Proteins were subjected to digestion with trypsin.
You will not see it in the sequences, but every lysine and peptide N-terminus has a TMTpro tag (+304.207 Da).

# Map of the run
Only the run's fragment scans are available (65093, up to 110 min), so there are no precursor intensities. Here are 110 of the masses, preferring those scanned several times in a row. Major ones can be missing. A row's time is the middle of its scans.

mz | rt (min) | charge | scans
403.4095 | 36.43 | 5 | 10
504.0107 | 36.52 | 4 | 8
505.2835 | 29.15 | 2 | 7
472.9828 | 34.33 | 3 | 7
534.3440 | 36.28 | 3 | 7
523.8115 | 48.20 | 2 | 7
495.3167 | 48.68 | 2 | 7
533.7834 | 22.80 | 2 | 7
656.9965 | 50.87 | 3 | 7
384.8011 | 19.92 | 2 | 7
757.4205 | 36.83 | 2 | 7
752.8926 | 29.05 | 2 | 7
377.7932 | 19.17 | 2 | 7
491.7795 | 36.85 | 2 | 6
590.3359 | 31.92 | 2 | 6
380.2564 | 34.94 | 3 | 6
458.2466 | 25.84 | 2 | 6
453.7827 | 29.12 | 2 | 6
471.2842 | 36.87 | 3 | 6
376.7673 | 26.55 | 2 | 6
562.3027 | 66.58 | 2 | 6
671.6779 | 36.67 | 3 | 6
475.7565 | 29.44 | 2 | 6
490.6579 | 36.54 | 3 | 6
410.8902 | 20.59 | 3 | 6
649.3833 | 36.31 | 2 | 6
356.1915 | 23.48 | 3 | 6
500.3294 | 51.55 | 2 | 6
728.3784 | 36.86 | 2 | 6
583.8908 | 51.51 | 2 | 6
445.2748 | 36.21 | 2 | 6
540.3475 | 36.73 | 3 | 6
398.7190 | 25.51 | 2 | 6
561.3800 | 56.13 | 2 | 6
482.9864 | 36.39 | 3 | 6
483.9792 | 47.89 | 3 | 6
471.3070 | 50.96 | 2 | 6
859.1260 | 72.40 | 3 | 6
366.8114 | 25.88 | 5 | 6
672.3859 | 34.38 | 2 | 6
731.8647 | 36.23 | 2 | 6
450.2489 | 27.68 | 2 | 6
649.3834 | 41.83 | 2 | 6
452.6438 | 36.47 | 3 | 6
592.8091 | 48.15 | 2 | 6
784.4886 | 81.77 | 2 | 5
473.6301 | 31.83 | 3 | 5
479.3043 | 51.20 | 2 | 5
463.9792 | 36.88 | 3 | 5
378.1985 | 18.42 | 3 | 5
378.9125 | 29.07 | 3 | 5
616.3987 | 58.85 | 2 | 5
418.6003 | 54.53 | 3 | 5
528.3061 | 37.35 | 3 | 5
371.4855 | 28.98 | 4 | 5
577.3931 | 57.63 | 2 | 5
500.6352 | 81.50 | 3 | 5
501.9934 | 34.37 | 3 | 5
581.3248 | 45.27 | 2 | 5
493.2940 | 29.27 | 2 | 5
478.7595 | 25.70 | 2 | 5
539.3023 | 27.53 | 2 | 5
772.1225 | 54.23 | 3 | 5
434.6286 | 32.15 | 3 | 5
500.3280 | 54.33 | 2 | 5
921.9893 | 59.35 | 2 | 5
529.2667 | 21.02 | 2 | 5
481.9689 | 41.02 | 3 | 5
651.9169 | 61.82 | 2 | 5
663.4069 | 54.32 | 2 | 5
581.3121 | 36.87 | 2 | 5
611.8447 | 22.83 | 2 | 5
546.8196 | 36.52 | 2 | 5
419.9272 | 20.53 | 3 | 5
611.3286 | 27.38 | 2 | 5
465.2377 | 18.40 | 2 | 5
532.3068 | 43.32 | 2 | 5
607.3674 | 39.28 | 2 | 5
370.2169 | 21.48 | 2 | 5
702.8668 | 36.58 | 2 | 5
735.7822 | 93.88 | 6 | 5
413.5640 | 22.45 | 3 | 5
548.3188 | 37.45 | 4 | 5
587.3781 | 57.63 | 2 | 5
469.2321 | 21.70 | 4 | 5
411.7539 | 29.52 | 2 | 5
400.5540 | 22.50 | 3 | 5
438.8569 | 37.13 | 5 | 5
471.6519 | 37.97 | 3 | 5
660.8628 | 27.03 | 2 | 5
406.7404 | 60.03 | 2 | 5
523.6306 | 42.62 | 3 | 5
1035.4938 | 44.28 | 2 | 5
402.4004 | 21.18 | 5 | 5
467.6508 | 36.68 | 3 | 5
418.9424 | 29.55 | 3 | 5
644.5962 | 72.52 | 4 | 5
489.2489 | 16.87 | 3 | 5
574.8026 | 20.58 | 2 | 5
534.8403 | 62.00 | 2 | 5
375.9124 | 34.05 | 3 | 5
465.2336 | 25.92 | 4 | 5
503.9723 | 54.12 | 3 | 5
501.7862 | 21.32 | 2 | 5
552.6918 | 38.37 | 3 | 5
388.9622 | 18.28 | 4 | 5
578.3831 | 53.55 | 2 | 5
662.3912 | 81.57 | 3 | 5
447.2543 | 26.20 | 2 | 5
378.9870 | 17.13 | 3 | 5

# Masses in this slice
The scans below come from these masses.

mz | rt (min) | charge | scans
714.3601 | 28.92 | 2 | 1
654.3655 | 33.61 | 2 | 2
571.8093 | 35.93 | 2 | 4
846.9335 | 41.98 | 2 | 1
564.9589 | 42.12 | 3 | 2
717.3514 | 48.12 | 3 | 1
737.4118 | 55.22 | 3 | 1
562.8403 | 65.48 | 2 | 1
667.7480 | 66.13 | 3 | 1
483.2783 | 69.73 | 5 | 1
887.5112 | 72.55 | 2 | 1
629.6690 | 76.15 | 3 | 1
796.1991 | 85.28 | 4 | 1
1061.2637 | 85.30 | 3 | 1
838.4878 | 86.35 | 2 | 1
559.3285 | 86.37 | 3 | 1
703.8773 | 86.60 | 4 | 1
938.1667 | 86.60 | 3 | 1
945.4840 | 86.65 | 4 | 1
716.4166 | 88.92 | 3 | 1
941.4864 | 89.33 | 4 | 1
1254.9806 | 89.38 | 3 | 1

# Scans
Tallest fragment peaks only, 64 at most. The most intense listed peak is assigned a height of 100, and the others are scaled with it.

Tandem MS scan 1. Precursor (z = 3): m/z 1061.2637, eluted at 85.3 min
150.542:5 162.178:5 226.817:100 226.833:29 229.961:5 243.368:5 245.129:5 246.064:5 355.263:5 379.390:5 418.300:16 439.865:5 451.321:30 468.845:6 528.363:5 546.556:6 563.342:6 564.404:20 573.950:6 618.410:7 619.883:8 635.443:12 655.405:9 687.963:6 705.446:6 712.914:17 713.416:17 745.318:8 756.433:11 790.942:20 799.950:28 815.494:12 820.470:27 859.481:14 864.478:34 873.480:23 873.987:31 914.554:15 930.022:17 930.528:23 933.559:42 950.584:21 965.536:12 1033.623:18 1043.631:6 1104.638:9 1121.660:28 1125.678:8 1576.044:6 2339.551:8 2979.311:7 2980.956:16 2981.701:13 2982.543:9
Potential peptides: {"KTSAELADSSFIAMPFNQALK": 0.99}
Interpreted peaks:
150.542 5 ?
162.178 5 ?
226.817 100 ?
226.833 29 ?
229.961 5 ?
243.368 5 ?
245.129 5 ?
246.064 5 ?
355.263 5 ?
379.390 5 ?
418.300 16 ?
439.865 5 ?
451.321 30 y1
468.845 6 ?
528.363 5 ?
546.556 6 ?
563.342 6 b5^2
564.404 20 y2
573.950 6 ?
618.410 7 y3-NH3
619.883 8 b6^2
635.443 12 y3
655.405 9 b7^2
687.963 6 ?
705.446 6 ?
712.914 17 b8^2
713.416 17 b8^2 M+1
745.318 8 ?
756.433 11 b9^2
790.942 20 b10-H2O^2
799.950 28 b10^2
815.494 12 ?
820.470 27 ?
859.481 14 ?
864.478 34 b11-H2O^2
873.480 23 b11^2
873.987 31 b11^2 M+1
914.554 15 ?
930.022 17 b12^2
930.528 23 b12^2 M+1
933.559 42 ?
950.584 21 ?
965.536 12 b13^2
1033.623 18 ?
1043.631 6 ?
1104.638 9 y7-NH3
1121.660 28 y7
1125.678 8 b5
1576.044 6 ?
2339.551 8 ?
2979.311 7 ?
2980.956 16 ?
2981.701 13 ?
2982.543 9 ?

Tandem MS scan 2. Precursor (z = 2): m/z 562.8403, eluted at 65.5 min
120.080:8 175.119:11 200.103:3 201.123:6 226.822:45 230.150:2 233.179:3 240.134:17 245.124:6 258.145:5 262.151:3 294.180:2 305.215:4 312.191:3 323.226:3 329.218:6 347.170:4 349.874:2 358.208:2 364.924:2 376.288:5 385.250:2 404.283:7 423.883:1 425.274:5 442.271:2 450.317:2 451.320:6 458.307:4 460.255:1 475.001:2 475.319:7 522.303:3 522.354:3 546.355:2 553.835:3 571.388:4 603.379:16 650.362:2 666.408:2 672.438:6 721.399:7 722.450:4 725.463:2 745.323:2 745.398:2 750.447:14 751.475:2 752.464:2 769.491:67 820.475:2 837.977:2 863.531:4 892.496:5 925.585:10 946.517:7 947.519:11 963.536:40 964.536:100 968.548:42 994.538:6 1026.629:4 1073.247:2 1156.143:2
Potential peptides: {"VAQFLSR": 0.99}
Interpreted peaks:
120.080 8 imm F
175.119 11 y1
200.103 3 ?
201.123 6 ?
226.822 45 ?
230.150 2 ?
233.179 3 ?
240.134 17 ?
245.124 6 y2-NH3
258.145 5 ?
262.151 3 y2
294.180 2 ?
305.215 4 intact tag
312.191 3 ?
323.226 3 ?
329.218 6 ?
347.170 4 ?
349.874 2 ?
358.208 2 y3-NH3
364.924 2 ?
376.288 5 a1
385.250 2 ?
404.283 7 b1
423.883 1 ?
425.274 5 ?
442.271 2 ?
450.317 2 ?
451.320 6 ?
458.307 4 ?
460.255 1 ?
475.001 2 ?
475.319 7 b2
522.303 3 y4
522.354 3 ?
546.355 2 ?
553.835 3 p-H2O^2
571.388 4 ?
603.379 16 b3
650.362 2 y5
666.408 2 ?
672.438 6 ?
721.399 7 y6
722.450 4 a4
725.463 2 ?
745.323 2 ?
745.398 2 ?
750.447 14 b4
751.475 2 ?
752.464 2 ?
769.491 67 ?
820.475 2 ?
837.977 2 ?
863.531 4 b5
892.496 5 ?
925.585 10 ?
946.517 7 ?
947.519 11 ?
963.536 40 ?
964.536 100 ?
968.548 42 ?
994.538 6 ?
1026.629 4 ?
1073.247 2 ?
1156.143 2 ?

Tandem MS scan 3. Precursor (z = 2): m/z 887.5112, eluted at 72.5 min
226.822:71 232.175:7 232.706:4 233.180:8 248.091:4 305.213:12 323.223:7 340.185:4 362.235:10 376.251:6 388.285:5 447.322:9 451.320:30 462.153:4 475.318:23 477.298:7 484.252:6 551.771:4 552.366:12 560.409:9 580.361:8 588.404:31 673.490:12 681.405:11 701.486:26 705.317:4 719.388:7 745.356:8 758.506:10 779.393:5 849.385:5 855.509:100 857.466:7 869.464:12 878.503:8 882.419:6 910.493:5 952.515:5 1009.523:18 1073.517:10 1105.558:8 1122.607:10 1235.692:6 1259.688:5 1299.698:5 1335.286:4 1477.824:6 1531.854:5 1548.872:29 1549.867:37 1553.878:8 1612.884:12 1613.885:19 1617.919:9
Potential peptides: {"GLLIGM[+15.9949]GMTEK": 0.95}
Interpreted peaks:
226.822 71 ?
232.175 7 ?
232.706 4 ?
233.180 8 ?
248.091 4 ?
305.213 12 intact tag
323.223 7 ?
340.185 4 ?
362.235 10 b1
376.251 6 ?
388.285 5 ?
447.322 9 a2
451.320 30 y1
462.153 4 ?
475.318 23 b2
477.298 7 ?
484.252 6 ?
551.771 4 ?
552.366 12 ?
560.409 9 a3
580.361 8 y2
588.404 31 b3
673.490 12 a4
681.405 11 y3
701.486 26 b4
705.317 4 ?
719.388 7 ?
745.356 8 ?
758.506 10 b5
779.393 5 ?
849.385 5 ?
855.509 100 p-CH4SO^2
857.466 7 ?
869.464 12 y5
878.503 8 p-H2O^2
882.419 6 ?
910.493 5 ?
952.515 5 ?
1009.523 18 y7-CH4SO
1073.517 10 y7
1105.558 8 ?
1122.607 10 y8-CH4SO
1235.692 6 y9-CH4SO
1259.688 5 b10-CH4SO
1299.698 5 y9
1335.286 4 ?
1477.824 6 ?
1531.854 5 ?
1548.872 29 ?
1549.867 37 ?
1553.878 8 ?
1612.884 12 ?
1613.885 19 ?
1617.919 9 ?

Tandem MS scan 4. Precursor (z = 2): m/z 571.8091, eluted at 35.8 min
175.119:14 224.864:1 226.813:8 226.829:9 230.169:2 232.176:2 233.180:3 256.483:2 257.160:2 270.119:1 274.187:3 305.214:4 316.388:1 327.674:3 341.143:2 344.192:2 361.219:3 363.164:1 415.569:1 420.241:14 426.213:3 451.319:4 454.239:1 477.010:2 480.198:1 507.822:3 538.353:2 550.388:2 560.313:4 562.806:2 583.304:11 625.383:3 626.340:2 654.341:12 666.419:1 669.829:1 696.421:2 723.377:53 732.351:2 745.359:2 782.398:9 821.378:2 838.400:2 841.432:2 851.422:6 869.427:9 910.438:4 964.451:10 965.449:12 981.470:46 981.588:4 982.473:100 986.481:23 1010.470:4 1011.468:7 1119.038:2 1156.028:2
Potential peptides: {"DYAQSVR": 0.99}
Interpreted peaks:
175.119 14 y1
224.864 1 ?
226.813 8 ?
226.829 9 ?
230.169 2 ?
232.176 2 ?
233.180 3 ?
256.483 2 ?
257.160 2 y2-NH3
270.119 1 ?
274.187 3 y2
305.214 4 intact tag
316.388 1 ?
327.674 3 ?
341.143 2 ?
344.192 2 y3-NH3
361.219 3 y3
363.164 1 internal-YAQ
415.569 1 ?
420.241 14 b1
426.213 3 ?
451.319 4 ?
454.239 1 ?
477.010 2 ?
480.198 1 ?
507.822 3 ?
538.353 2 ?
550.388 2 ?
560.313 4 y5
562.806 2 p-H2O^2
583.304 11 b2
625.383 3 ?
626.340 2 a3
654.341 12 b3
666.419 1 ?
669.829 1 ?
696.421 2 ?
723.377 53 y6
732.351 2 ?
745.359 2 ?
782.398 9 b4
821.378 2 ?
838.400 2 ?
841.432 2 a5
851.422 6 b5-H2O
869.427 9 b5
910.438 4 ?
964.451 10 ?
965.449 12 ?
981.470 46 ?
981.588 4 ?
982.473 100 ?
986.481 23 ?
1010.470 4 ?
1011.468 7 ?
1119.038 2 ?
1156.028 2 ?

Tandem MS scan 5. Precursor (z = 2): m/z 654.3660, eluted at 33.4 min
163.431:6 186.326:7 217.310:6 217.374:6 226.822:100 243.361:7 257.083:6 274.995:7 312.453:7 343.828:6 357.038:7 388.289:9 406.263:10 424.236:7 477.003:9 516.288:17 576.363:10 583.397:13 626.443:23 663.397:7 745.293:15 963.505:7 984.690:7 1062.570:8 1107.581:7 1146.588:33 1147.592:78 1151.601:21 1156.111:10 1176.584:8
Potential peptides: {"TVASEGNVAR": 0.90}
Interpreted peaks:
163.431 6 ?
186.326 7 ?
217.310 6 ?
217.374 6 ?
226.822 100 ?
243.361 7 ?
257.083 6 ?
274.995 7 ?
312.453 7 ?
343.828 6 ?
357.038 7 ?
388.289 9 ?
406.263 10 b1
424.236 7 ?
477.003 9 ?
516.288 17 y5
576.363 10 b3
583.397 13 ?
626.443 23 ?
663.397 7 b4
745.293 15 ?
963.505 7 b7
984.690 7 ?
1062.570 8 b8
1107.581 7 ?
1146.588 33 ?
1147.592 78 ?
1151.601 21 ?
1156.111 10 ?
1176.584 8 ?

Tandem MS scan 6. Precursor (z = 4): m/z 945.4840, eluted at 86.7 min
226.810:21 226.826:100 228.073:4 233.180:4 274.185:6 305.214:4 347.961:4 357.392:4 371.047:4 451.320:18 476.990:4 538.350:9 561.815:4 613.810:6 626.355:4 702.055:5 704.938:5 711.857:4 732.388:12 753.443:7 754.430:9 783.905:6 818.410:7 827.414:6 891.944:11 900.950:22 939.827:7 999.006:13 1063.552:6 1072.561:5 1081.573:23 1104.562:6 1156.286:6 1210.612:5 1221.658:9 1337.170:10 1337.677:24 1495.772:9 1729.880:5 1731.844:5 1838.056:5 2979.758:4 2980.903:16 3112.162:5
Potential peptides: {"LIDYGFHAPTM[+15.9949]SFPVAGTLMVEPTESESK": 0.90}
Interpreted peaks:
226.810 21 ?
226.826 100 ?
228.073 4 ?
233.180 4 ?
274.185 6 ?
305.214 4 intact tag
347.961 4 ?
357.392 4 ?
371.047 4 ?
451.320 18 y1
476.990 4 ?
538.350 9 y2
561.815 4 ?
613.810 6 ?
626.355 4 ?
702.055 5 ?
704.938 5 ?
711.857 4 y10-H2O^2
732.388 12 ?
753.443 7 ?
754.430 9 y4
783.905 6 b11^2
818.410 7 b12-H2O^2
827.414 6 b12^2
891.944 11 y14^2
900.950 22 b13^2
939.827 7 ?
999.006 13 b15^2
1063.552 6 y17^2
1072.561 5 ?
1081.573 23 y7
1104.562 6 b18-H2O^2
1156.286 6 ?
1210.612 5 y8
1221.658 9 b8
1337.170 10 ?
1337.677 24 ?
1495.772 9 ?
1729.880 5 ?
1731.844 5 ?
1838.056 5 ?
2979.758 4 ?
2980.903 16 ?
3112.162 5 ?

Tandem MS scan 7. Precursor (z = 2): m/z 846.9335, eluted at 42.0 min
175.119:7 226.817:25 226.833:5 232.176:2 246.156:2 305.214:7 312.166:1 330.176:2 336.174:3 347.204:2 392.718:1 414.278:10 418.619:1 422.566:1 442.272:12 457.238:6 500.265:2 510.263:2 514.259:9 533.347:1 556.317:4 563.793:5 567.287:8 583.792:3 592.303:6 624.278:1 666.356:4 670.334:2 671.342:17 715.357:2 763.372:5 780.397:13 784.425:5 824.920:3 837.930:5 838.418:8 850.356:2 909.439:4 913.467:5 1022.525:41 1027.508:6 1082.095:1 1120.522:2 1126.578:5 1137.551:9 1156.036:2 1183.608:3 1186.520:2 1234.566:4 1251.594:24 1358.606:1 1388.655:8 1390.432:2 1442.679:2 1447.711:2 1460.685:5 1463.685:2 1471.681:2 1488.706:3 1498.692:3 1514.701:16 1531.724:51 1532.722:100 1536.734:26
Potential peptides: {"HNDLENVGYTAR": 0.99}
Interpreted peaks:
175.119 7 y1
226.817 25 ?
226.833 5 ?
232.176 2 ?
246.156 2 y2
305.214 7 intact tag
312.166 1 ?
330.176 2 y3-NH3
336.174 3 ?
347.204 2 y3
392.718 1 ?
414.278 10 a1
418.619 1 ?
422.566 1 ?
442.272 12 b1
457.238 6 ?
500.265 2 ?
510.263 2 y4
514.259 9 b6^2
533.347 1 ?
556.317 4 b2
563.793 5 b7^2
567.287 8 y5
583.792 3 b8-NH3^2
592.303 6 b8^2
624.278 1 ?
666.356 4 y6
670.334 2 ?
671.342 17 b3
715.357 2 b10-H2O^2
763.372 5 y7-NH3
780.397 13 y7
784.425 5 b4
824.920 3 ?
837.930 5 p-H2O^2
838.418 8 p-NH3^2
850.356 2 ?
909.439 4 y8
913.467 5 b5
1022.525 41 y9
1027.508 6 b6
1082.095 1 ?
1120.522 2 y10-NH3
1126.578 5 b7
1137.551 9 y10
1156.036 2 ?
1183.608 3 b8
1186.520 2 ?
1234.566 4 y11-NH3
1251.594 24 y11
1358.606 1 ?
1388.655 8 ?
1390.432 2 ?
1442.679 2 ?
1447.711 2 b10
1460.685 5 ?
1463.685 2 ?
1471.681 2 ?
1488.706 3 ?
1498.692 3 ?
1514.701 16 ?
1531.724 51 ?
1532.722 100 ?
1536.734 26 ?

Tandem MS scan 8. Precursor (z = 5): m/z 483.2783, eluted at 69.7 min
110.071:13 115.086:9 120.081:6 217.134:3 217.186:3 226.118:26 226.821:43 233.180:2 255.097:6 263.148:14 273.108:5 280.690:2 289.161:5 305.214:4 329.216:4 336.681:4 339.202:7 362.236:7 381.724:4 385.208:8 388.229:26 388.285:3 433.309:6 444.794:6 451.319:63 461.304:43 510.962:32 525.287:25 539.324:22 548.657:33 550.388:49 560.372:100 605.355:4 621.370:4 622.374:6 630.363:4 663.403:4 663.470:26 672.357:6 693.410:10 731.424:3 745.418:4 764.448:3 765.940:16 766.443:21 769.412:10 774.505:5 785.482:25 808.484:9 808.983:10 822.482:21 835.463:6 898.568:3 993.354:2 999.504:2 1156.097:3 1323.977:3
Potential peptides: {"RTAELRPLTMGLPFHVNR": 0.90}
Interpreted peaks:
110.071 13 imm H
115.086 9 ?
120.081 6 imm F
217.134 3 ?
217.186 3 ?
226.118 26 ?
226.821 43 ?
233.180 2 ?
255.097 6 ?
263.148 14 y4^2
273.108 5 ?
280.690 2 ?
289.161 5 y2
305.214 4 intact tag
329.216 4 ?
336.681 4 y5^2
339.202 7 ?
362.236 7 ?
381.724 4 b4^2
385.208 8 y6^2
388.229 26 y3
388.285 3 ?
433.309 6 ?
444.794 6 ?
451.319 63 ?
461.304 43 ?
510.962 32 b11^3
525.287 25 y4
539.324 22 ?
548.657 33 b12^3
550.388 49 ?
560.372 100 ?
605.355 4 ?
621.370 4 ?
622.374 6 ?
630.363 4 ?
663.403 4 ?
663.470 26 ?
672.357 6 y5
693.410 10 ?
731.424 3 ?
745.418 4 b4-NH3
764.448 3 ?
765.940 16 b11^2
766.443 21 b11^2 M+1
769.412 10 y6
774.505 5 ?
785.482 25 ?
808.484 9 ?
808.983 10 ?
822.482 21 b12^2
835.463 6 ?
898.568 3 ?
993.354 2 ?
999.504 2 ?
1156.097 3 ?
1323.977 3 ?

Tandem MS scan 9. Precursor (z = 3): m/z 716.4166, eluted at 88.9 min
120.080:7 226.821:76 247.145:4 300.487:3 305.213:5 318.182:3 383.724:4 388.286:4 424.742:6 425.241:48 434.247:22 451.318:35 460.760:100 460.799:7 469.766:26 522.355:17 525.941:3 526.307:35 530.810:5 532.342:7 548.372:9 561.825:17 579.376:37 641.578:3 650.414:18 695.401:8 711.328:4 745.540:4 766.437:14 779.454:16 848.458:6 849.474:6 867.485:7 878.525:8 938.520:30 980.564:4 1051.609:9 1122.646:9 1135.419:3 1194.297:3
Potential peptides: {"GIGYATALAFVEAGAK": 0.99}
Interpreted peaks:
120.080 7 imm F
226.821 76 ?
247.145 4 ?
300.487 3 ?
305.213 5 intact tag
318.182 3 internal-AFV
383.724 4 ?
388.286 4 ?
424.742 6 ?
425.241 48 ?
434.247 22 ?
451.318 35 y1
460.760 100 ?
460.799 7 ?
469.766 26 ?
522.355 17 y2
525.941 3 ?
526.307 35 ?
530.810 5 ?
532.342 7 b3
548.372 9 ?
561.825 17 ?
579.376 37 y3
641.578 3 ?
650.414 18 y4
695.401 8 b4
711.328 4 ?
745.540 4 ?
766.437 14 b5
779.454 16 y5
848.458 6 ?
849.474 6 b6-H2O
867.485 7 b6
878.525 8 y6
938.520 30 b7
980.564 4 ?
1051.609 9 b8
1122.646 9 b9
1135.419 3 ?
1194.297 3 ?

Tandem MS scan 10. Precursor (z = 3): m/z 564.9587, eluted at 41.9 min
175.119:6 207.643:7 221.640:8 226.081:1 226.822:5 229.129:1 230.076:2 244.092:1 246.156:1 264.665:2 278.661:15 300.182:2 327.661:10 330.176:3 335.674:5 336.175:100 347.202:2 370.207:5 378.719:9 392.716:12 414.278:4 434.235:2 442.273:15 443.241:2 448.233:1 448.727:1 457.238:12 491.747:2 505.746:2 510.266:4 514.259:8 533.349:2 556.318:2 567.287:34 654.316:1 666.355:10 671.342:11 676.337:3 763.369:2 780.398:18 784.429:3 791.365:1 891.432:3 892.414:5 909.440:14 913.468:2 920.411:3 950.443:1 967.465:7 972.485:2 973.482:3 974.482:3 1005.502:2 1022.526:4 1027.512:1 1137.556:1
The same neutral mass as scan 7, in a different charge state and at about the same time. The peaks in common include that scan's y3, y4, y5, y6, y7, y8, y9 and y10.
Potential peptides: {"HNDLENVGYTAR": 0.99}
Interpreted peaks:
175.119 6 y1
207.643 7 ?
221.640 8 b1^2
226.081 1 internal-EN-H2O
226.822 5 ?
229.129 1 y2-NH3
230.076 2 internal-ND
244.092 1 internal-EN
246.156 1 y2
264.665 2 ?
278.661 15 b2^2
300.182 2 ?
327.661 10 b3-NH3^2
330.176 3 y3-NH3
335.674 5 ?
336.175 100 b3^2
347.202 2 y3
370.207 5 ?
378.719 9 ?
392.716 12 b4^2
414.278 4 a1
434.235 2 ?
442.273 15 b1
443.241 2 ?
448.233 1 b5-H2O^2
448.727 1 b5-NH3^2
457.238 12 b5^2
491.747 2 ?
505.746 2 b6-NH3^2
510.266 4 y4
514.259 8 b6^2
533.349 2 ?
556.318 2 b2
567.287 34 y5
654.316 1 b3-NH3
666.355 10 y6
671.342 11 b3
676.337 3 ?
763.369 2 y7-NH3
780.398 18 y7
784.429 3 b4
791.365 1 ?
891.432 3 y8-H2O
892.414 5 y8-NH3
909.440 14 y8
913.468 2 b5
920.411 3 ?
950.443 1 ?
967.465 7 ?
972.485 2 ?
973.482 3 ?
974.482 3 ?
1005.502 2 y9-NH3
1022.526 4 y9
1027.512 1 b6
1137.556 1 y10

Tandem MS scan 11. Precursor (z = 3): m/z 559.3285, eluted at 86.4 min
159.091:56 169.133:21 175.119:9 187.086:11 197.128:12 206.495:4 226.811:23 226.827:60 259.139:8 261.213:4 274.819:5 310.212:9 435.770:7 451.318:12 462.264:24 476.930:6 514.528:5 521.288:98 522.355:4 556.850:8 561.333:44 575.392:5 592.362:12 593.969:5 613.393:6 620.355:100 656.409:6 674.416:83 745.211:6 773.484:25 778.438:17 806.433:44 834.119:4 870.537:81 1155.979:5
Potential peptides: {"TDVWPVLVSVTR": 0.99}
Interpreted peaks:
159.091 56 imm W
169.133 21 internal-PV-CO
175.119 9 y1
187.086 11 ?
197.128 12 internal-PV
206.495 4 ?
226.811 23 ?
226.827 60 ?
259.139 8 y2-NH3
261.213 4 ?
274.819 5 ?
310.212 9 internal-PVL
435.770 7 y8^2
451.318 12 ?
462.264 24 y4
476.930 6 ?
514.528 5 ?
521.288 98 b2
522.355 4 ?
556.850 8 ?
561.333 44 y5
575.392 5 ?
592.362 12 a3
593.969 5 ?
613.393 6 ?
620.355 100 b3
656.409 6 y6-H2O
674.416 83 y6
745.211 6 ?
773.484 25 y7
778.438 17 a4
806.433 44 b4
834.119 4 ?
870.537 81 y8
1155.979 5 ?

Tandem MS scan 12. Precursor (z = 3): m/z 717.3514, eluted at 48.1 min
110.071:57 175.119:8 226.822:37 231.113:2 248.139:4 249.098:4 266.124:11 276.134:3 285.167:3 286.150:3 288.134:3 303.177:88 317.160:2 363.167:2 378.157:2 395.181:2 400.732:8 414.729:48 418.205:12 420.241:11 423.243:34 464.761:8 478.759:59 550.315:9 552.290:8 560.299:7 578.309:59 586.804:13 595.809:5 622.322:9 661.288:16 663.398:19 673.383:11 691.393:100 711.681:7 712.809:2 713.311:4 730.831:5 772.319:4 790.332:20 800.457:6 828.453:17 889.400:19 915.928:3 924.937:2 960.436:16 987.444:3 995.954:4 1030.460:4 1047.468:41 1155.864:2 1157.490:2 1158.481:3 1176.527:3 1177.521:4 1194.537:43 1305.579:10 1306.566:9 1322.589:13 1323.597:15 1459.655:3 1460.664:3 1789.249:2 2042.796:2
Potential peptides: {"DGTIHQFSAVEQDDQR": 0.99}
Interpreted peaks:
110.071 57 imm H
175.119 8 y1
226.822 37 ?
231.113 2 ?
248.139 4 internal-QF-CO
249.098 4 ?
266.124 11 internal-HQ
276.134 3 internal-QF
285.167 3 y2-H2O
286.150 3 y2-NH3
288.134 3 ?
303.177 88 y2
317.160 2 ?
363.167 2 internal-QFS
378.157 2 ?
395.181 2 ?
400.732 8 ?
414.729 48 b5^2
418.205 12 y3
420.241 11 b1
423.243 34 ?
464.761 8 ?
478.759 59 b6^2
550.315 9 a3
552.290 8 b7^2
560.299 7 b3-H2O
578.309 59 b3
586.804 13 b8-H2O^2
595.809 5 b8^2
622.322 9 b9-H2O^2
661.288 16 y5
663.398 19 a4
673.383 11 b4-H2O
691.393 100 b4
711.681 7 p-NH3^3
712.809 2 ?
713.311 4 ?
730.831 5 ?
772.319 4 y6-H2O
790.332 20 y6
800.457 6 a5
828.453 17 b5
889.400 19 y7
915.928 3 b14-NH3^2
924.937 2 ?
960.436 16 y8
987.444 3 ?
995.954 4 ?
1030.460 4 ?
1047.468 41 y9
1155.864 2 ?
1157.490 2 ?
1158.481 3 ?
1176.527 3 y10-H2O
1177.521 4 y10-H2O M+1
1194.537 43 y10
1305.579 10 y11-NH3
1306.566 9 ?
1322.589 13 y11
1323.597 15 y11 M+1
1459.655 3 y12
1460.664 3 y12 M+1
1789.249 2 ?
2042.796 2 ?

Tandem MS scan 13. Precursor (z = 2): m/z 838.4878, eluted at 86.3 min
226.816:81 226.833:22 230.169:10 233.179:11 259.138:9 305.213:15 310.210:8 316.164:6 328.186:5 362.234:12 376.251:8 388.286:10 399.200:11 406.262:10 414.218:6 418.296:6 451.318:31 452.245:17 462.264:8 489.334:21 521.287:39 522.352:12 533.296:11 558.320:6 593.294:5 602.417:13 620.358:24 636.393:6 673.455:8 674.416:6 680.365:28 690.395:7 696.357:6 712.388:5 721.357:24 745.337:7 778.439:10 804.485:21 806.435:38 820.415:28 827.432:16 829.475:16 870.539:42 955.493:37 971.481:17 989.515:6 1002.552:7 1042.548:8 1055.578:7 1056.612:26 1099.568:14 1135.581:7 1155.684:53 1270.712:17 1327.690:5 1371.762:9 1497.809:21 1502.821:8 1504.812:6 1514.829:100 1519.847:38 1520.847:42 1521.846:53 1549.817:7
Same neutral mass as scan 11, at another charge and at about the same time. Shared peaks include scan 11's b2, b3, b4, y4, y6 and y8.
Potential peptides: {"TDVWPVLVSVTR": 0.99}
Interpreted peaks:
226.816 81 ?
226.833 22 ?
230.169 10 ?
233.179 11 ?
259.138 9 y2-NH3
305.213 15 intact tag
310.210 8 internal-PVL
316.164 6 ?
328.186 5 ?
362.234 12 ?
376.251 8 ?
388.286 10 ?
399.200 11 ?
406.262 10 b1
414.218 6 ?
418.296 6 ?
451.318 31 ?
452.245 17 ?
462.264 8 y4
489.334 21 ?
521.287 39 b2
522.352 12 ?
533.296 11 ?
558.320 6 ?
593.294 5 ?
602.417 13 ?
620.358 24 b3
636.393 6 ?
673.455 8 ?
674.416 6 y6
680.365 28 ?
690.395 7 ?
696.357 6 ?
712.388 5 ?
721.357 24 ?
745.337 7 ?
778.439 10 a4
804.485 21 ?
806.435 38 b4
820.415 28 ?
827.432 16 ?
829.475 16 p-H2O^2
870.539 42 y8
955.493 37 ?
971.481 17 ?
989.515 6 ?
1002.552 7 b6
1042.548 8 ?
1055.578 7 ?
1056.612 26 y9
1099.568 14 ?
1135.581 7 ?
1155.684 53 y10
1270.712 17 y11
1327.690 5 ?
1371.762 9 ?
1497.809 21 ?
1502.821 8 ?
1504.812 6 ?
1514.829 100 ?
1519.847 38 ?
1520.847 42 ?
1521.846 53 ?
1549.817 7 ?

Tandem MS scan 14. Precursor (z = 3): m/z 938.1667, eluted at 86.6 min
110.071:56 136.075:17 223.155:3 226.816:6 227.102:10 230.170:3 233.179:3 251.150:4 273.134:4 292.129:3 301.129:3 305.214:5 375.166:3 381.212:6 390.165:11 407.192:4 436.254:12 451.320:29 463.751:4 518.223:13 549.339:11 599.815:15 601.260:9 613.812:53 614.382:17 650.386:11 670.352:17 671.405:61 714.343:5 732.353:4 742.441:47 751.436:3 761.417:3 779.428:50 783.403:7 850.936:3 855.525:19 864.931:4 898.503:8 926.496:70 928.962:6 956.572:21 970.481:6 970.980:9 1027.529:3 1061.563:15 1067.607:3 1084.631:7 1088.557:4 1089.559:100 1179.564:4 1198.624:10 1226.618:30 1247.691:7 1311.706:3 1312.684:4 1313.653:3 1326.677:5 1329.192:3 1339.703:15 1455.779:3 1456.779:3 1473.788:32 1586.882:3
Potential peptides: {"MLTEFYHLPEYQTLAGYK": 0.99}
Interpreted peaks:
110.071 56 imm H
136.075 17 imm Y
223.155 3 internal-HL-CO
226.816 6 ?
227.102 10 internal-PE
230.170 3 ?
233.179 3 ?
251.150 4 internal-HL
273.134 4 internal-YH-CO
292.129 3 internal-YQ
301.129 3 internal-YH
305.214 5 intact tag
375.166 3 ?
381.212 6 ?
390.165 11 internal-PEY
407.192 4 ?
436.254 12 b1
451.320 29 y1
463.751 4 ?
518.223 13 internal-PEYQ
549.339 11 b2
599.815 15 ?
601.260 9 ?
613.812 53 b7^2
614.382 17 y2
650.386 11 b3
670.352 17 b8^2
671.405 61 y3
714.343 5 ?
732.353 4 internal-PEYQTL
742.441 47 y4
751.436 3 a4
761.417 3 b4-H2O
779.428 50 b4
783.403 7 b10^2
850.936 3 ?
855.525 19 y5
864.931 4 b11^2
898.503 8 a5
926.496 70 b5
928.962 6 b12^2
956.572 21 y6
970.481 6 b13-H2O^2
970.980 9 b13-NH3^2
1027.529 3 ?
1061.563 15 a6
1067.607 3 y7-NH3
1084.631 7 y7
1088.557 4 ?
1089.559 100 b6
1179.564 4 ?
1198.624 10 a7
1226.618 30 b7
1247.691 7 y8
1311.706 3 a8
1312.684 4 ?
1313.653 3 ?
1326.677 5 ?
1329.192 3 ?
1339.703 15 b8
1455.779 3 y10-H2O
1456.779 3 y10-H2O M+1
1473.788 32 y10
1586.882 3 y11

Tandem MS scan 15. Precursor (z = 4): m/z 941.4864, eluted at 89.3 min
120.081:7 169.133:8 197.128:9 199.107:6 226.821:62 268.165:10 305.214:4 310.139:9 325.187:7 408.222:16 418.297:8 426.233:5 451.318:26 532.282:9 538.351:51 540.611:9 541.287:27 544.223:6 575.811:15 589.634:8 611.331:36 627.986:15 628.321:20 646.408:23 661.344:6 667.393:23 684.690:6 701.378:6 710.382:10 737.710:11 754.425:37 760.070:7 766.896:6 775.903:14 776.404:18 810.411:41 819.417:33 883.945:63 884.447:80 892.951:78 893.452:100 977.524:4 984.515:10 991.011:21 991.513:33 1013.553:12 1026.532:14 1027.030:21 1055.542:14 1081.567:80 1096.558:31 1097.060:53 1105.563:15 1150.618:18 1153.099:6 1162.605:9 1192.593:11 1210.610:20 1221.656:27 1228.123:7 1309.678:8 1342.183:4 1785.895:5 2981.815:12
Relative to scan 6, this peptide measures about 15.99 Da lighter. The peaks in common include scan 6's b8, y1, y2, y4, y7 and y8. Shifted by that mass, divided by the ion's charge: scan 6's b11^2 to 775.90, b12^2 to 819.42, b13^2 to 892.95, b15^2 to 991.01.
Potential peptides: {"LIDYGFHAPTMSFPVAGTLMVEPTESESK": 0.99}
Interpreted peaks:
120.081 7 imm F
169.133 8 internal-PV-CO
197.128 9 internal-PV
199.107 6 internal-PT
226.821 62 ?
268.165 10 internal-PVA
305.214 4 intact tag
310.139 9 ?
325.187 7 internal-PVAG
408.222 16 ?
418.297 8 b1
426.233 5 internal-PVAGT
451.318 26 y1
532.282 9 y7-H2O^2
538.351 51 y2
540.611 9 ?
541.287 27 y7^2
544.223 6 internal-PTESE
575.811 15 b7^2
589.634 8 ?
611.331 36 b8^2
627.986 15 ?
628.321 20 ?
646.408 23 b3
661.344 6 ?
667.393 23 y3
684.690 6 ?
701.378 6 b10-H2O^2
710.382 10 b10^2
737.710 11 ?
754.425 37 y4
760.070 7 ?
766.896 6 b11-H2O^2
775.903 14 b11^2
776.404 18 b11^2 M+1
810.411 41 b12-H2O^2
819.417 33 b12^2
883.945 63 b13-H2O^2
884.447 80 b13-H2O^2 M+1
892.951 78 b13^2
893.452 100 b13^2 M+1
977.524 4 ?
984.515 10 y6
991.011 21 b15^2
991.513 33 b15^2 M+1
1013.553 12 b6
1026.532 14 b16^2
1027.030 21 b16^2 M+1
1055.542 14 ?
1081.567 80 y7
1096.558 31 b18-H2O^2
1097.060 53 b18-H2O^2 M+1
1105.563 15 b18^2
1150.618 18 b7
1153.099 6 b19-H2O^2
1162.605 9 ?
1192.593 11 y8-H2O
1210.610 20 y8
1221.656 27 b8
1228.123 7 ?
1309.678 8 y9
1342.183 4 ?
1785.895 5 ?
2981.815 12 ?

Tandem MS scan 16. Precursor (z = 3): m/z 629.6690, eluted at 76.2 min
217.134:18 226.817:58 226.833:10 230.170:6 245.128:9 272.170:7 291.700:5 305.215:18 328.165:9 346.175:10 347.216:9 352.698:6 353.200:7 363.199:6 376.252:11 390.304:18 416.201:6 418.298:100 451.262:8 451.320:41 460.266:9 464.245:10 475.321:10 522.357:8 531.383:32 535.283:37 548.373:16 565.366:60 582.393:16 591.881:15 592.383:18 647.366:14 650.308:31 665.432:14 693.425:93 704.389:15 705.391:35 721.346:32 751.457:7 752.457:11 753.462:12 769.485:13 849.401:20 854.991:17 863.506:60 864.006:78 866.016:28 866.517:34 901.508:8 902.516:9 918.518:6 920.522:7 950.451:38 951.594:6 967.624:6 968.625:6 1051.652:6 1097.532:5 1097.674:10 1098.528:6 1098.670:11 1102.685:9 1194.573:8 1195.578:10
Potential peptides: {"LFQPFTQADATSTR": 0.99}
Interpreted peaks:
217.134 18 ?
226.817 58 ?
226.833 10 ?
230.170 6 ?
245.128 9 ?
272.170 7 ?
291.700 5 ?
305.215 18 intact tag
328.165 9 ?
346.175 10 y3-NH3
347.216 9 ?
352.698 6 ?
353.200 7 ?
363.199 6 y3
376.252 11 ?
390.304 18 a1
416.201 6 y8-H2O^2
418.298 100 b1
451.262 8 ?
451.320 41 ?
460.266 9 ?
464.245 10 y4
475.321 10 ?
522.357 8 ?
531.383 32 ?
535.283 37 y5
548.373 16 ?
565.366 60 b2
582.393 16 ?
591.881 15 ?
592.383 18 ?
647.366 14 ?
650.308 31 y6
665.432 14 a3
693.425 93 b3
704.389 15 ?
705.391 35 ?
721.346 32 y7
751.457 7 ?
752.457 11 ?
753.462 12 ?
769.485 13 ?
849.401 20 y8
854.991 17 ?
863.506 60 ?
864.006 78 ?
866.016 28 ?
866.517 34 ?
901.508 8 ?
902.516 9 ?
918.518 6 ?
920.522 7 b5-NH3
950.451 38 y9
951.594 6 ?
967.624 6 ?
968.625 6 ?
1051.652 6 ?
1097.532 5 ?
1097.674 10 ?
1098.528 6 ?
1098.670 11 ?
1102.685 9 ?
1194.573 8 y11
1195.578 10 y11 M+1

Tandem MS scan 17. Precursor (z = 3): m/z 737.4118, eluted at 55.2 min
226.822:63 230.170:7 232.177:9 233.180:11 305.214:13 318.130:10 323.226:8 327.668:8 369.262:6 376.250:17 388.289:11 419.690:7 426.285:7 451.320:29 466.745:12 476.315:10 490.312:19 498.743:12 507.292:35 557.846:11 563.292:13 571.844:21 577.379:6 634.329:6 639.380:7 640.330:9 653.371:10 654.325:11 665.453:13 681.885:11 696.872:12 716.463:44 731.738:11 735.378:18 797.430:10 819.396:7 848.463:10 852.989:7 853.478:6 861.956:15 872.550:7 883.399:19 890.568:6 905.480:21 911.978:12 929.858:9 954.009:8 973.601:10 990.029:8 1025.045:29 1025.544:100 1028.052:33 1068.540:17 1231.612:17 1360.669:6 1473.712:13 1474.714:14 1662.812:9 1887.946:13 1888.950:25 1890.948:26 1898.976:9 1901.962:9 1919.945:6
Potential peptides: {"KNQYYGITAGPAYR": 0.99}
Interpreted peaks:
226.822 63 ?
230.170 7 ?
232.177 9 ?
233.180 11 ?
305.214 13 intact tag
318.130 10 ?
323.226 8 ?
327.668 8 ?
369.262 6 b1^2
376.250 17 ?
388.289 11 ?
419.690 7 ?
426.285 7 b2^2
451.320 29 ?
466.745 12 ?
476.315 10 ?
490.312 19 b3^2
498.743 12 ?
507.292 35 ?
557.846 11 ?
563.292 13 y5
571.844 21 b4^2
577.379 6 ?
634.329 6 y6
639.380 7 ?
640.330 9 ?
653.371 10 b5^2
654.325 11 ?
665.453 13 ?
681.885 11 b6^2
696.872 12 ?
716.463 44 ?
731.738 11 p-NH3^3
735.378 18 y7
797.430 10 ?
819.396 7 ?
848.463 10 y8
852.989 7 b10^2
853.478 6 ?
861.956 15 ?
872.550 7 ?
883.399 19 ?
890.568 6 ?
905.480 21 y9
911.978 12 ?
929.858 9 ?
954.009 8 ?
973.601 10 ?
990.029 8 ?
1025.045 29 ?
1025.544 100 ?
1028.052 33 ?
1068.540 17 y10
1231.612 17 y11
1360.669 6 ?
1473.712 13 y13
1474.714 14 y13 M+1
1662.812 9 ?
1887.946 13 ?
1888.950 25 ?
1890.948 26 ?
1898.976 9 ?
1901.962 9 ?
1919.945 6 ?

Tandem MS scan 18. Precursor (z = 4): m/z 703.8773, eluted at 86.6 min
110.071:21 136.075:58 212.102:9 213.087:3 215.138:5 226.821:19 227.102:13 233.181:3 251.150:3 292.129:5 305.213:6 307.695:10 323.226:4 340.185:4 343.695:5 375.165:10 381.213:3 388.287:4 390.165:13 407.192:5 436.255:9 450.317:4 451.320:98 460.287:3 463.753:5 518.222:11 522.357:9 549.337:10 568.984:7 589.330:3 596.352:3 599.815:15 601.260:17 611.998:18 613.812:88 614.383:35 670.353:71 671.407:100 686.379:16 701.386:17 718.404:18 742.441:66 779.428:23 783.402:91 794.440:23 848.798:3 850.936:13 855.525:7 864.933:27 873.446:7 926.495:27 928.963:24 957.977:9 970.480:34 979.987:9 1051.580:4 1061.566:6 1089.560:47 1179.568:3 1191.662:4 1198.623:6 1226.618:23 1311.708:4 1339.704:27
The same neutral mass as scan 14, at another charge and at about the same time. Recurring here: scan 14's b10^2, b11^2, b12^2, y1, y2, y3, y4 and y5.
Potential peptides: {"MLTEFYHLPEYQTLAGYK": 0.99}
Interpreted peaks:
110.071 21 imm H
136.075 58 imm Y
212.102 9 ?
213.087 3 ?
215.138 5 internal-LT
226.821 19 ?
227.102 13 internal-PE
233.181 3 ?
251.150 3 internal-HL
292.129 5 internal-YQ
305.213 6 intact tag
307.695 10 y2^2
323.226 4 ?
340.185 4 internal-LPE
343.695 5 ?
375.165 10 ?
381.213 3 ?
388.287 4 ?
390.165 13 internal-PEY
407.192 5 ?
436.255 9 b1
450.317 4 ?
451.320 98 y1
460.287 3 ?
463.753 5 ?
518.222 11 internal-PEYQ
522.357 9 ?
549.337 10 b2
568.984 7 ?
589.330 3 ?
596.352 3 ?
599.815 15 ?
601.260 17 ?
611.998 18 ?
613.812 88 b7^2
614.383 35 y2
670.353 71 b8^2
671.407 100 y3
686.379 16 ?
701.386 17 ?
718.404 18 ?
742.441 66 y4
779.428 23 b4
783.402 91 b10^2
794.440 23 ?
848.798 3 ?
850.936 13 ?
855.525 7 y5
864.933 27 b11^2
873.446 7 ?
926.495 27 b5
928.963 24 b12^2
957.977 9 ?
970.480 34 b13-H2O^2
979.987 9 ?
1051.580 4 ?
1061.566 6 a6
1089.560 47 b6
1179.568 3 ?
1191.662 4 ?
1198.623 6 a7
1226.618 23 b7
1311.708 4 a8
1339.704 27 b8

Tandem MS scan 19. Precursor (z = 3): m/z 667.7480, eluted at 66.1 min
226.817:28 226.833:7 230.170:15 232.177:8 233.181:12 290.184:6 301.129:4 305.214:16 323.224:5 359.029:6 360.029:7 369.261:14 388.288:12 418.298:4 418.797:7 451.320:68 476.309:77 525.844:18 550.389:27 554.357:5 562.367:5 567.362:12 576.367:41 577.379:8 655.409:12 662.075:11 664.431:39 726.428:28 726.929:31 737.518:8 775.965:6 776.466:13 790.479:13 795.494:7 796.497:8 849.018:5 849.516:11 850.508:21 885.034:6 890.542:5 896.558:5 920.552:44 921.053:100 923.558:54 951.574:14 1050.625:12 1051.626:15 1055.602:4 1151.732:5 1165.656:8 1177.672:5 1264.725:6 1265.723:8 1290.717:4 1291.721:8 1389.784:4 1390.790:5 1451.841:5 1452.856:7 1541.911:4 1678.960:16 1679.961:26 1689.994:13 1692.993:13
Potential peptides: {"KVDVTWNVK": 0.99}
Interpreted peaks:
226.817 28 ?
226.833 7 ?
230.170 15 ?
232.177 8 ?
233.181 12 ?
290.184 6 ?
301.129 4 internal-WN
305.214 16 intact tag
323.224 5 ?
359.029 6 ?
360.029 7 ?
369.261 14 b1^2
388.288 12 ?
418.298 4 ?
418.797 7 b2^2
451.320 68 y1
476.309 77 b3^2
525.844 18 b4^2
550.389 27 y2
554.357 5 ?
562.367 5 ?
567.362 12 b5-H2O^2
576.367 41 b5^2
577.379 8 ?
655.409 12 ?
662.075 11 p-NH3^3
664.431 39 y3
726.428 28 b7^2
726.929 31 b7^2 M+1
737.518 8 b1
775.965 6 b8^2
776.466 13 ?
790.479 13 ?
795.494 7 ?
796.497 8 ?
849.018 5 ?
849.516 11 ?
850.508 21 y4
885.034 6 ?
890.542 5 ?
896.558 5 ?
920.552 44 ?
921.053 100 ?
923.558 54 ?
951.574 14 ?
1050.625 12 y6
1051.626 15 y6 M+1
1055.602 4 ?
1151.732 5 b5
1165.656 8 y7
1177.672 5 ?
1264.725 6 y8
1265.723 8 y8 M+1
1290.717 4 ?
1291.721 8 ?
1389.784 4 ?
1390.790 5 ?
1451.841 5 b7
1452.856 7 b7 M+1
1541.911 4 ?
1678.960 16 ?
1679.961 26 ?
1689.994 13 ?
1692.993 13 ?

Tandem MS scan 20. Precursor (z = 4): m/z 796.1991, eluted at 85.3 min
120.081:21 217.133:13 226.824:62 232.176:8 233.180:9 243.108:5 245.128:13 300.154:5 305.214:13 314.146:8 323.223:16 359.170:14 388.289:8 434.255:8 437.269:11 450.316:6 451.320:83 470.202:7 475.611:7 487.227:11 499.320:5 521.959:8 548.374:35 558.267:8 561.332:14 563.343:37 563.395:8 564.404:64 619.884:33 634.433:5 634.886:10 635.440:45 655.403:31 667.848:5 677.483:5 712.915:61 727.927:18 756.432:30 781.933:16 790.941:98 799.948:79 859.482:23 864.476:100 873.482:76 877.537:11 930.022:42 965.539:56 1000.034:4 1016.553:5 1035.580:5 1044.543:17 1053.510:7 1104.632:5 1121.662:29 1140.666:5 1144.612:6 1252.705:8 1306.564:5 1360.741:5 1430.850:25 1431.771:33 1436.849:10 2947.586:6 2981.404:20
Same neutral mass as scan 1, at another charge and at about the same time. The peaks in common include scan 1's b10^2, b11^2, b12^2, b13^2, y1, y2, y3 and y7.
Potential peptides: {"KTSAELADSSFIAMPFNQALK": 0.99}
Interpreted peaks:
120.081 21 imm F
217.133 13 internal-PF-CO
226.824 62 ?
232.176 8 ?
233.180 9 ?
243.108 5 internal-NQ
245.128 13 internal-PF
300.154 5 internal-LAD
305.214 13 intact tag
314.146 8 internal-NQA
323.223 16 ?
359.170 14 internal-PFN
388.289 8 ?
434.255 8 ?
437.269 11 ?
450.316 6 ?
451.320 83 y1
470.202 7 ?
475.611 7 ?
487.227 11 internal-PFNQ
499.320 5 ?
521.959 8 ?
548.374 35 ?
558.267 8 internal-PFNQA
561.332 14 y7^2
563.343 37 b5^2
563.395 8 ?
564.404 64 y2
619.884 33 b6^2
634.433 5 ?
634.886 10 ?
635.440 45 y3
655.403 31 b7^2
667.848 5 ?
677.483 5 ?
712.915 61 b8^2
727.927 18 ?
756.432 30 b9^2
781.933 16 ?
790.941 98 b10-H2O^2
799.948 79 b10^2
859.482 23 ?
864.476 100 b11-H2O^2
873.482 76 b11^2
877.537 11 y5
930.022 42 b12^2
965.539 56 b13^2
1000.034 4 ?
1016.553 5 ?
1035.580 5 ?
1044.543 17 ?
1053.510 7 ?
1104.632 5 y7-NH3
1121.662 29 y7
1140.666 5 ?
1144.612 6 b16-NH3^2
1252.705 8 y8
1306.564 5 ?
1360.741 5 ?
1430.850 25 ?
1431.771 33 ?
1436.849 10 ?
2947.586 6 ?
2981.404 20 ?

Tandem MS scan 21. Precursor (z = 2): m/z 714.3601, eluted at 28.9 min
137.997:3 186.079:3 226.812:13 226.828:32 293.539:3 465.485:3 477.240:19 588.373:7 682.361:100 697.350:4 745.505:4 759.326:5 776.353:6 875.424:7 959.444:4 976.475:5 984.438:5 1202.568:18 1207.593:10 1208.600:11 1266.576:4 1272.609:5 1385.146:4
Potential peptides: {"M[+15.9949]TVPSDNTSR": 0.90}
Interpreted peaks:
137.997 3 ?
186.079 3 ?
226.812 13 ?
226.828 32 ?
293.539 3 ?
465.485 3 ?
477.240 19 y4
588.373 7 ?
682.361 100 p-CH4SO^2
697.350 4 ?
745.505 4 ?
759.326 5 y7-NH3
776.353 6 y7
875.424 7 y8
959.444 4 y9-NH3
976.475 5 y9
984.438 5 ?
1202.568 18 ?
1207.593 10 ?
1208.600 11 ?
1266.576 4 ?
1272.609 5 ?
1385.146 4 ?

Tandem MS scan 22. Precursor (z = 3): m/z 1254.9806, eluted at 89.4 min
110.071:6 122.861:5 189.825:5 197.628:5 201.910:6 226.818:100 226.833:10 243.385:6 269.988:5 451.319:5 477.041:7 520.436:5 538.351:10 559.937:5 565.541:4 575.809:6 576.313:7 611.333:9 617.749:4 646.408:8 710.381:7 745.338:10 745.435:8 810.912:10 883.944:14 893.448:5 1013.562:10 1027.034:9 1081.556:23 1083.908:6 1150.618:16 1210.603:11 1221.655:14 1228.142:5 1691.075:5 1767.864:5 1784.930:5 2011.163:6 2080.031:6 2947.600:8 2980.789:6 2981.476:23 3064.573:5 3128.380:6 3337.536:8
The same neutral mass as scan 15, at another charge and at about the same time. Shared peaks include that scan's b7, b7^2, b8, b8^2, b10^2, y1, y2 and y8.
Potential peptides: {"LIDYGFHAPTMSFPVAGTLMVEPTESESK": 0.90}
Interpreted peaks:
110.071 6 imm H
122.861 5 ?
189.825 5 ?
197.628 5 ?
201.910 6 ?
226.818 100 ?
226.833 10 ?
243.385 6 ?
269.988 5 ?
451.319 5 y1
477.041 7 ?
520.436 5 ?
538.351 10 y2
559.937 5 ?
565.541 4 ?
575.809 6 b7^2
576.313 7 b7^2 M+1
611.333 9 b8^2
617.749 4 ?
646.408 8 b3
710.381 7 b10^2
745.338 10 ?
745.435 8 ?
810.912 10 ?
883.944 14 b13-H2O^2
893.448 5 ?
1013.562 10 b6
1027.034 9 ?
1081.556 23 ?
1083.908 6 ?
1150.618 16 b7
1210.603 11 y8
1221.655 14 b8
1228.142 5 ?
1691.075 5 ?
1767.864 5 ?
1784.930 5 ?
2011.163 6 ?
2080.031 6 ?
2947.600 8 ?
2980.789 6 ?
2981.476 23 ?
3064.573 5 ?
3128.380 6 ?
3337.536 8 ?

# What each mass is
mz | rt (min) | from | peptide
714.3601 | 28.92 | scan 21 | M[+15.9949]TVPSDNTSR
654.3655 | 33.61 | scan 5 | TVASEGNVAR
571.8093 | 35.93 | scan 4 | DYAQSVR
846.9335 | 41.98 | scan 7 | HNDLENVGYTAR
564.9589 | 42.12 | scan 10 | HNDLENVGYTAR
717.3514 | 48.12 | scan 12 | DGTIHQFSAVEQDDQR
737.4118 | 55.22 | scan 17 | KNQYYGITAGPAYR
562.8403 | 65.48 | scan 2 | VAQFLSR
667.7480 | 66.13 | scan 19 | KVDVTWNVK
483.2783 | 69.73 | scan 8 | RTAELRPLTMGLPFHVNR
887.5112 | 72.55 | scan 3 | GLLIGM[+15.9949]GMTEK
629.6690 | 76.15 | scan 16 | LFQPFTQADATSTR
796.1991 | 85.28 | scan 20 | KTSAELADSSFIAMPFNQALK
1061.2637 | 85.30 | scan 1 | KTSAELADSSFIAMPFNQALK
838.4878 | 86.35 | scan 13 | TDVWPVLVSVTR
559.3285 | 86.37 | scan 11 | TDVWPVLVSVTR
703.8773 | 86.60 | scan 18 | MLTEFYHLPEYQTLAGYK
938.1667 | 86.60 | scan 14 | MLTEFYHLPEYQTLAGYK
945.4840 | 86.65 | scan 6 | LIDYGFHAPTM[+15.9949]SFPVAGTLMVEPTESESK
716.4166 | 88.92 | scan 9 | GIGYATALAFVEAGAK
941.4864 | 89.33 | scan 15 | LIDYGFHAPTMSFPVAGTLMVEPTESESK
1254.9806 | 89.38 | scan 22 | LIDYGFHAPTMSFPVAGTLMVEPTESESK